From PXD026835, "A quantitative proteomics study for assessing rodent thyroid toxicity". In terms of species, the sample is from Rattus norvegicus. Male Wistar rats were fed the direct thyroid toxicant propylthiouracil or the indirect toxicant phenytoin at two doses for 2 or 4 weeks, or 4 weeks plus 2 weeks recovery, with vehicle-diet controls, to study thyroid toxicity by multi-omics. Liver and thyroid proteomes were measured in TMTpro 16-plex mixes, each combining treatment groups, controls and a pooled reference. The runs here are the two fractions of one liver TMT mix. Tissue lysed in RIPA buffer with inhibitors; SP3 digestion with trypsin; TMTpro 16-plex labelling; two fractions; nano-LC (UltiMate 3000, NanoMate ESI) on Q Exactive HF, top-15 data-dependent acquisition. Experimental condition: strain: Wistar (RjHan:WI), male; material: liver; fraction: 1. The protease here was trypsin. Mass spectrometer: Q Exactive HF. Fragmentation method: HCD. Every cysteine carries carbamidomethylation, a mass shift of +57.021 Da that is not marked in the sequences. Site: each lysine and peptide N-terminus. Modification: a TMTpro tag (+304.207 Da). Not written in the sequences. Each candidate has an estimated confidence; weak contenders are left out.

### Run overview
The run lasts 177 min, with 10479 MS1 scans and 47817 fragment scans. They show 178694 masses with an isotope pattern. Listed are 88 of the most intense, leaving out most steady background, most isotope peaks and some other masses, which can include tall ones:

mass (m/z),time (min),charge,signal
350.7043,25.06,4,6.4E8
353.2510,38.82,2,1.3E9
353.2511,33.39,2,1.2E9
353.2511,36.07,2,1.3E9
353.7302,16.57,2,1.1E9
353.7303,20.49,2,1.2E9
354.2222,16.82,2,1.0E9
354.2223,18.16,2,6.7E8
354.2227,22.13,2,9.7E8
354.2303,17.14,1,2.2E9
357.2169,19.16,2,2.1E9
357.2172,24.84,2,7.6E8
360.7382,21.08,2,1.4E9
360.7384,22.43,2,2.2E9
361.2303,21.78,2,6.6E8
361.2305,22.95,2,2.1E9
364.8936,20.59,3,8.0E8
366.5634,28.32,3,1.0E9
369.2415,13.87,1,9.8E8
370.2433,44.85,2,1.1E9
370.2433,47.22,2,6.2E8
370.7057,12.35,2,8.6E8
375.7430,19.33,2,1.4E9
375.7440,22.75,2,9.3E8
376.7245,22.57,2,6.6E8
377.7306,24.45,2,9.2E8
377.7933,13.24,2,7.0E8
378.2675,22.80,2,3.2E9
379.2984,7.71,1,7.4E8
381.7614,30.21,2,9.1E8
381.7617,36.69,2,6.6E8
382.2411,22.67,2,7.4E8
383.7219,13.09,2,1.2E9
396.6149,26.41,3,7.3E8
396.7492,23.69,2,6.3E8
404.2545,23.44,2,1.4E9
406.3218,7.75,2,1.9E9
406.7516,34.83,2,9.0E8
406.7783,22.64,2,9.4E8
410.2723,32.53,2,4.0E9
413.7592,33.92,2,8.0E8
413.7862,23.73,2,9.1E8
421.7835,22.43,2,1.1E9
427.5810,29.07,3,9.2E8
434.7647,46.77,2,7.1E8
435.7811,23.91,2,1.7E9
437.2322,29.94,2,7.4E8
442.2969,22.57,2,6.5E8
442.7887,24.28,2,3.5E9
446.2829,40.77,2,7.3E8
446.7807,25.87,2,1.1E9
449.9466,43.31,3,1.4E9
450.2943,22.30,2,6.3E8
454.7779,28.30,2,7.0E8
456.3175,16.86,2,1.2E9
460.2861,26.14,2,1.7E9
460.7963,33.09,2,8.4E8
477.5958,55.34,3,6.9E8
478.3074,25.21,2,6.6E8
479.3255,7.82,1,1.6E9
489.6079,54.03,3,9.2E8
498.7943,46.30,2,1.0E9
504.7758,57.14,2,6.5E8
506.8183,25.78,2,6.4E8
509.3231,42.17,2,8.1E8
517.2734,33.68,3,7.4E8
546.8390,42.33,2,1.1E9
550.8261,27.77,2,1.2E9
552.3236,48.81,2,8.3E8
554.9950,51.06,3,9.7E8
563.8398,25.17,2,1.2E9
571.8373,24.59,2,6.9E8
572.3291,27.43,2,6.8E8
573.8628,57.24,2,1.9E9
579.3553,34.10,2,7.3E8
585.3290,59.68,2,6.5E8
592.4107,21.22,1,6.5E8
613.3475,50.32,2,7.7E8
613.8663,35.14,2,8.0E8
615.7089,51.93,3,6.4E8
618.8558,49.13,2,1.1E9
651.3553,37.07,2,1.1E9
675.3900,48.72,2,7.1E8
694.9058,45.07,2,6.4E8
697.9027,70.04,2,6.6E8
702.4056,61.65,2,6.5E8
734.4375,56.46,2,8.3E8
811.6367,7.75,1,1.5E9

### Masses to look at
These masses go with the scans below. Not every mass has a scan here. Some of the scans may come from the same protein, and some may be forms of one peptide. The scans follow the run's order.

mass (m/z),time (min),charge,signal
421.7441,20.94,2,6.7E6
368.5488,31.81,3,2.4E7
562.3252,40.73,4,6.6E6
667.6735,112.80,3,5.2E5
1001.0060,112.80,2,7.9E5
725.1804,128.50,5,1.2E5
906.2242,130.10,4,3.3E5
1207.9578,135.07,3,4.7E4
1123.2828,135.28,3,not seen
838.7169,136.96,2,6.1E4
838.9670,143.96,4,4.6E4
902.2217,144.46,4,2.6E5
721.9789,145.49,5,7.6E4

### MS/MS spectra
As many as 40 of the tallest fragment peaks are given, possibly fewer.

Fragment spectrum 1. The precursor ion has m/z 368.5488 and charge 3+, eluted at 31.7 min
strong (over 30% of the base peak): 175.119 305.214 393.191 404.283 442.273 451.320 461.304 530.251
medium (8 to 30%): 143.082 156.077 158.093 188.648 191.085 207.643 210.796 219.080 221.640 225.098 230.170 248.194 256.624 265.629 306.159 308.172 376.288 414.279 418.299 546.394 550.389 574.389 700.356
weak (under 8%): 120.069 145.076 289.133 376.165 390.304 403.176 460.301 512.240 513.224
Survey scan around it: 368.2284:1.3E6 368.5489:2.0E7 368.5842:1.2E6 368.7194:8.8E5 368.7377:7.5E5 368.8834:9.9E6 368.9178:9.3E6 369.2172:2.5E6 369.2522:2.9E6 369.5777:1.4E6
Assigned peaks: 175.119 is y1 +R, 306.159 is y2 +M, 393.191 is y3 +S, 530.251 is y4 +H, 265.629 is y4(2+), 700.356 is y6 +GL, 404.283 is b1 +V, 461.304 is b2 +G, 574.389 is b3 +L, 158.093 is y1-NH3, 289.133 is y2-NH3, 376.165 is y3-NH3, 512.240 is y4-H2O, 513.224 is y4-NH3, 256.624 is y4-H2O(2+), 376.288 is a1, 546.394 is a3, 191.085 is SM-CO internal, 219.080 is SM internal, 225.098 is HS internal, 308.172 is GLH internal, 305.214 is whole tag
Candidate: VGLHSMR
Chance of being right: 0.99

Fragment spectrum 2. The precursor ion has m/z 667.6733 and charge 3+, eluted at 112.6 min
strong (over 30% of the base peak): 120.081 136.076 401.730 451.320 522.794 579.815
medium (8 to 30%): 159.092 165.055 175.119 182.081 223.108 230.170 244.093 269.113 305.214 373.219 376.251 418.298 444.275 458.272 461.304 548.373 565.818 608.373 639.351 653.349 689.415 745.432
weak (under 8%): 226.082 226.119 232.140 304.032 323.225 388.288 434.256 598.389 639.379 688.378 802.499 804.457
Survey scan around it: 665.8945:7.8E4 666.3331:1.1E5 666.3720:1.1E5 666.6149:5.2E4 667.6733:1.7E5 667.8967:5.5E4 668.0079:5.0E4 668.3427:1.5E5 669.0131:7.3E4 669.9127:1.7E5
Assigned peaks: 182.081 is y1 +Y, 269.113 is y2 +S, 461.304 is b2 +GV, 608.373 is b3 +F, 745.432 is b4 +H, 373.219 is b4(2+), 401.730 is b5(2+) +G, 458.272 is b6(2+) +I, 522.794 is b7(2+) +E, 579.815 is b8(2+) +N, 653.349 is b9(2+) +F, 226.082 is EN-H2O internal, 244.093 is EN internal, 120.081 is imm(F), 136.076 is imm(Y), 305.214 is whole tag
Candidate: GVFHGIENFINEASY
Chance of being right: 0.99

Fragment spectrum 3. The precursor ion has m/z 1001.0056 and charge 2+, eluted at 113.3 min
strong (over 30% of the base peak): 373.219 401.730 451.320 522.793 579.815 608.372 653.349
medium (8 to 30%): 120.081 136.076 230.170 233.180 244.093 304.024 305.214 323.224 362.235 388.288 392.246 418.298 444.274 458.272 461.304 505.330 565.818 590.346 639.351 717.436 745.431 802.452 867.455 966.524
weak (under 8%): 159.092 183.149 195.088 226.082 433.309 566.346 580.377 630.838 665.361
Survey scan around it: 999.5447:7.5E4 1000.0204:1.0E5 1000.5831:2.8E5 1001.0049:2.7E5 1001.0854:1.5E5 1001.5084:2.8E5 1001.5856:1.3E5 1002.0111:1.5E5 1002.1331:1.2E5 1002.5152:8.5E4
The same neutral mass as scan 2, at another charge. Recurring here: that scan's b2, b3, b4, b7(2+), b8(2+) and b9(2+).
Assigned peaks: 362.235 is b1 +G, 461.304 is b2 +V, 608.372 is b3 +F, 745.431 is b4 +H, 802.452 is b5 +G, 522.793 is b7(2+) +IE, 579.815 is b8(2+) +N, 653.349 is b9(2+) +F, 433.309 is a2, 580.377 is a3, 717.436 is a4, 120.081 is imm(F), 136.076 is imm(Y), 305.214 is whole tag
Candidate: GVFHGIENFINEASY
Chance of being right: 0.99

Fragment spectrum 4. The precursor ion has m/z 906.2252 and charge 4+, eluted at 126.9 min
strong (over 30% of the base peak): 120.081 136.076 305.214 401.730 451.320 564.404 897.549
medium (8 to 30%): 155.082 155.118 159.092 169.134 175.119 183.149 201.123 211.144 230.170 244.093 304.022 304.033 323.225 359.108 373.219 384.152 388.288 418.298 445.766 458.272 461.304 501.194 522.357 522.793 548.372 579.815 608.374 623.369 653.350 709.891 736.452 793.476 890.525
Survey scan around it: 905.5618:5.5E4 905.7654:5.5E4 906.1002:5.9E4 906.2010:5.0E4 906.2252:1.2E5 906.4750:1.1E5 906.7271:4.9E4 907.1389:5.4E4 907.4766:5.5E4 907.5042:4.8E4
Against scan 2, this peptide measures about 1620.87 Da heavier. The peaks in common include scan 2's b2, b3, b4(2+), b5(2+), b6(2+), b7(2+), b8(2+) and b9(2+).
Assigned peaks: 451.320 is y1 +K, 623.369 is y3 +GD, 736.452 is y4 +L, 793.476 is y5 +G, 890.525 is y6 +P, 445.766 is y6(2+), 461.304 is b2 +GV, 608.374 is b3 +F, 373.219 is b4(2+) +H, 401.730 is b5(2+) +G, 458.272 is b6(2+) +I, 522.793 is b7(2+) +E, 579.815 is b8(2+) +N, 653.350 is b9(2+) +F, 709.891 is b10(2+) +I, 155.082 is PG internal, 201.123 is SI internal, 244.093 is EN internal, 120.081 is imm(F), 136.076 is imm(Y), 305.214 is whole tag
Candidate: GVFHGIENFINEASYMSILGM[+15.9949]TPGLGDK
Chance of being right: 0.55
Not ruled out: GVFHGIENFINEASYM[+15.9949]SILGMTPGLGDK (confidence 0.45)
The peaks do not settle the modification site.

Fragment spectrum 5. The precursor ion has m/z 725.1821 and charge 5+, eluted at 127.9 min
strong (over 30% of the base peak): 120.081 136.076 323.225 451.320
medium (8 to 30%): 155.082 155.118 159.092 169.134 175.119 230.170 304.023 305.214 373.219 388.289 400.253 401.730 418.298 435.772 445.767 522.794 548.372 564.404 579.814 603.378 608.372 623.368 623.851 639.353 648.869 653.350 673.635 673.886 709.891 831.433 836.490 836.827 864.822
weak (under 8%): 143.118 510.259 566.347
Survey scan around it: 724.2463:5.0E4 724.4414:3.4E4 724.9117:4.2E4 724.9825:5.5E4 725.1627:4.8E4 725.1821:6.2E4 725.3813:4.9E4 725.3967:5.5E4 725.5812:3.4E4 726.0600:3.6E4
Relative to scan 2, this peptide measures about 1620.88 Da heavier. The peaks in common include that scan's b3, b4(2+), b5(2+), b7(2+), b8(2+) and b9(2+).
Assigned peaks: 451.320 is y1 +K, 566.347 is y2 +D, 623.368 is y3 +G, 445.767 is y6(2+) +PGL, 608.372 is b3 +GVF, 373.219 is b4(2+) +H, 401.730 is b5(2+) +G, 522.794 is b7(2+) +IE, 579.814 is b8(2+) +N, 653.350 is b9(2+) +F, 709.891 is b10(2+) +I, 831.433 is b12(2+) +NE, 155.082 is PG internal, 120.081 is imm(F), 136.076 is imm(Y), 305.214 is whole tag
Candidate: GVFHGIENFINEASYMSILGM[+15.9949]TPGLGDK
Chance of being right: 0.50
Not ruled out: GVFHGIENFINEASYM[+15.9949]SILGMTPGLGDK (confidence 0.35)
The peaks do not settle the modification site.

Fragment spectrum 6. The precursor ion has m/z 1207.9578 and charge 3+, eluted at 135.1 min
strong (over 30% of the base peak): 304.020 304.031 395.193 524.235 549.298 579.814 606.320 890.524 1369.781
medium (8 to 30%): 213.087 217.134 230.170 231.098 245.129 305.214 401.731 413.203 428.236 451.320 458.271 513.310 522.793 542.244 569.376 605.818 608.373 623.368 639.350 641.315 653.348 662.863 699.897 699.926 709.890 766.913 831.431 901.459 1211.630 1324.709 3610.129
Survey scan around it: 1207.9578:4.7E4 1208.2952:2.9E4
Against scan 2, this peptide measures about 1620.85 Da heavier. The peaks in common include scan 2's b3, b5(2+), b6(2+), b7(2+), b8(2+) and b9(2+).
Assigned peaks: 451.320 is y1 +K, 623.368 is y3 +GD, 890.524 is y6 +PGL, 608.373 is b3 +GVF, 401.731 is b5(2+) +HG, 458.271 is b6(2+) +I, 522.793 is b7(2+) +E, 579.814 is b8(2+) +N, 653.348 is b9(2+) +F, 709.890 is b10(2+) +I, 766.913 is b11(2+) +N, 831.431 is b12(2+) +E, 901.459 is b14-H2O(2+), 305.214 is whole tag
Candidate: GVFHGIENFINEASYMSILGM[+15.9949]TPGLGDK
Chance of being right: 0.55
Not ruled out: GVFHGIENFINEASYM[+15.9949]SILGMTPGLGDK (confidence 0.30)
The peaks do not settle the modification site.

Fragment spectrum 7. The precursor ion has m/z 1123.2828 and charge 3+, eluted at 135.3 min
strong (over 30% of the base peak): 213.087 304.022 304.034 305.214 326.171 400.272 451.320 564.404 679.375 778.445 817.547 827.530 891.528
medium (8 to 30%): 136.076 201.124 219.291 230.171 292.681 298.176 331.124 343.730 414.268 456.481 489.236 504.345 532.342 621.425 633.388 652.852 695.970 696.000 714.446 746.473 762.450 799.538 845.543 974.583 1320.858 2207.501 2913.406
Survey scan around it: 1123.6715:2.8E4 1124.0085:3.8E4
Assigned peaks: 451.320 is y1 +K, 564.404 is y2 +L, 532.342 is b2 +NI, 679.375 is b3 +M[+15.9949], 778.445 is b4 +V, 891.528 is b5 +I, 714.446 is b4-CH4SO, 827.530 is b5-CH4SO, 504.345 is a2, 326.171 is IPD internal, 489.236 is PDLY internal, 136.076 is imm(Y), 305.214 is whole tag
Candidate: NIM[+15.9949]VIPDLYLNAGGVTVSYFEWLK selected as M+1
Chance of being right: 0.90

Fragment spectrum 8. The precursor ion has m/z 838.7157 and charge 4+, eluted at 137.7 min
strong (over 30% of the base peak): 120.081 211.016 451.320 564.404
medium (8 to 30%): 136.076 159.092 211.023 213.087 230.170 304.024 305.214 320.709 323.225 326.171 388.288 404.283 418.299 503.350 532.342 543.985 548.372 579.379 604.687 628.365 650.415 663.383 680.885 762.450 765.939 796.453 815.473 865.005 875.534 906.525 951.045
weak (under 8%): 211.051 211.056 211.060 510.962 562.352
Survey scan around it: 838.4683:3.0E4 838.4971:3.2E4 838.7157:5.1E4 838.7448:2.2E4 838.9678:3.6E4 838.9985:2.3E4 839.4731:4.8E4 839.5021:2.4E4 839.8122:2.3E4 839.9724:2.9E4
Assigned peaks: 451.320 is y1 +K, 564.404 is y2 +L, 532.342 is b2 +NI, 663.383 is b3 +M, 762.450 is b4 +V, 875.534 is b5 +I, 213.087 is PD internal, 326.171 is IPD internal, 120.081 is imm(F), 136.076 is imm(Y), 159.092 is imm(W), 305.214 is whole tag
Candidate: NIMVIPDLYLNAGGVTVSYFEWLK selected as M+1
Chance of being right: 0.90

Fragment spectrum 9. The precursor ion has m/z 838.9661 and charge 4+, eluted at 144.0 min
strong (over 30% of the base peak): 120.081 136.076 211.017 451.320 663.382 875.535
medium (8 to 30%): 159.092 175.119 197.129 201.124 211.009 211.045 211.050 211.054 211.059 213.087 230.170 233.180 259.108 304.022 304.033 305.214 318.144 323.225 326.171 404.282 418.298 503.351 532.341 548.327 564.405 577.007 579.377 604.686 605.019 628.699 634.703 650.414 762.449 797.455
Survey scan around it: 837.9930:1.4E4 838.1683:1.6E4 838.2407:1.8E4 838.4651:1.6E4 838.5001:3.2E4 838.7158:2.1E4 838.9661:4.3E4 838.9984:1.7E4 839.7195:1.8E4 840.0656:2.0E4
Assigned peaks: 451.320 is y1 +K, 564.405 is y2 +L, 532.341 is b2 +NI, 663.382 is b3 +M, 762.449 is b4 +V, 875.535 is b5 +I, 201.124 is VT internal, 213.087 is PD internal, 326.171 is IPD internal, 120.081 is imm(F), 136.076 is imm(Y), 159.092 is imm(W), 305.214 is whole tag
Candidate: NIMVIPDLYLNAGGVTVSYFEWLK selected as M+2
Chance of being right: 0.90

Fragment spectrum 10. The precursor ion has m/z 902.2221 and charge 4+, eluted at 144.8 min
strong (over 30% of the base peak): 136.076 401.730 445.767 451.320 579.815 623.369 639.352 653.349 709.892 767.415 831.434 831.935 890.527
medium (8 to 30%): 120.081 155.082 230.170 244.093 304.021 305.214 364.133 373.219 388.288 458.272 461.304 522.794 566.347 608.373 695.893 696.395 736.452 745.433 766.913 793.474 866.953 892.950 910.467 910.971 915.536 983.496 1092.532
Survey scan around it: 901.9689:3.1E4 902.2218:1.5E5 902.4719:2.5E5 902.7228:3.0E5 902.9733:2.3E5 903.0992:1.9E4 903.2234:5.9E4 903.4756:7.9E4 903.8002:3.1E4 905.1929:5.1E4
Against scan 2, this peptide measures about 1604.86 Da heavier. Recurring here: that scan's b3, b4, b4(2+), b5(2+), b6(2+), b7(2+), b8(2+) and b9(2+).
Assigned peaks: 451.320 is y1 +K, 566.347 is y2 +D, 623.369 is y3 +G, 736.452 is y4 +L, 793.474 is y5 +G, 890.527 is y6 +P, 445.767 is y6(2+), 461.304 is b2 +GV, 608.373 is b3 +F, 745.433 is b4 +H, 373.219 is b4(2+), 401.730 is b5(2+) +G, 915.536 is b6 +I, 458.272 is b6(2+), 522.794 is b7(2+) +E, 579.815 is b8(2+) +N, 653.349 is b9(2+) +F, 709.892 is b10(2+) +I, 766.913 is b11(2+) +N, 831.434 is b12(2+) +E, 866.953 is b13(2+) +A, 910.467 is b14(2+) +S, 983.496 is b15-NH3(2+), 1092.532 is b17-NH3(2+), 155.082 is PG internal, 244.093 is EN internal, 120.081 is imm(F), 136.076 is imm(Y), 305.214 is whole tag, 831.935 is b12(2+) 13C, 910.971 is b14(2+) 13C
Candidate: GVFHGIENFINEASYMSILGMTPGLGDK
Chance of being right: 0.99

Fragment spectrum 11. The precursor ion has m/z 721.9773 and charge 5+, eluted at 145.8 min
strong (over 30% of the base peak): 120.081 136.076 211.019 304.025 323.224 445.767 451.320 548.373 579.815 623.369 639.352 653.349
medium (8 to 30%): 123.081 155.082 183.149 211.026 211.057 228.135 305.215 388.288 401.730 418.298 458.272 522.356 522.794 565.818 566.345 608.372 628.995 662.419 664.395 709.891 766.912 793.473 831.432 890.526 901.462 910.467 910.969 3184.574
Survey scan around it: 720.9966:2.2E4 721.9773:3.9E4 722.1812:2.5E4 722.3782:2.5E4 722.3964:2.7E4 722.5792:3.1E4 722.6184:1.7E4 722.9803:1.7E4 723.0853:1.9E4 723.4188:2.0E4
The same neutral mass as scan 10, at another charge. Recurring here: that scan's b12(2+), b14(2+), y1, y2, y3, y5, y6 and y6(2+).
Assigned peaks: 451.320 is y1 +K, 566.345 is y2 +D, 623.369 is y3 +G, 793.473 is y5 +GL, 890.526 is y6 +P, 445.767 is y6(2+), 608.372 is b3 +GVF, 401.730 is b5(2+) +HG, 458.272 is b6(2+) +I, 522.794 is b7(2+) +E, 579.815 is b8(2+) +N, 653.349 is b9(2+) +F, 709.891 is b10(2+) +I, 766.912 is b11(2+) +N, 831.432 is b12(2+) +E, 910.467 is b14(2+) +AS, 901.462 is b14-H2O(2+), 155.082 is PG internal, 228.135 is IN internal, 120.081 is imm(F), 136.076 is imm(Y), 305.215 is whole tag, 910.969 is b14(2+) 13C
Candidate: GVFHGIENFINEASYMSILGMTPGLGDK
Chance of being right: 0.99

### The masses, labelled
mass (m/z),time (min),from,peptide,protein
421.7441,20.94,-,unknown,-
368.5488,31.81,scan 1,VGLHSMR,Glud1
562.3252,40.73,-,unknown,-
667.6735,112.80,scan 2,GVFHGIENFINEASY,Glud1
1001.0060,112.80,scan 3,GVFHGIENFINEASY,Glud1
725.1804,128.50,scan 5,GVFHGIENFINEASYMSILGM[+15.9949]TPGLGDK (site uncertain),Glud1
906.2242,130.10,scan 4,GVFHGIENFINEASYMSILGM[+15.9949]TPGLGDK (site uncertain),Glud1
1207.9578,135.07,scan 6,GVFHGIENFINEASYMSILGM[+15.9949]TPGLGDK (site uncertain),Glud1
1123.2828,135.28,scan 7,NIM[+15.9949]VIPDLYLNAGGVTVSYFEWLK selected as M+1,Glud1
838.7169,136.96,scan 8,NIMVIPDLYLNAGGVTVSYFEWLK selected as M+1,Glud1
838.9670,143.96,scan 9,NIMVIPDLYLNAGGVTVSYFEWLK selected as M+2,Glud1
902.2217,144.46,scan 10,GVFHGIENFINEASYMSILGMTPGLGDK,Glud1
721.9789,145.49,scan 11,GVFHGIENFINEASYMSILGMTPGLGDK,Glud1

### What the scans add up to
- Scans 1, 2, 3, 4, 5, 6, 7, 8, 9, 10 and 11: 4 peptides of Glutamate dehydrogenase 1, mitochondrial (Glud1, P10860). These scans cover residues 275-302, 312-318 and 421-444 of its 558 residues.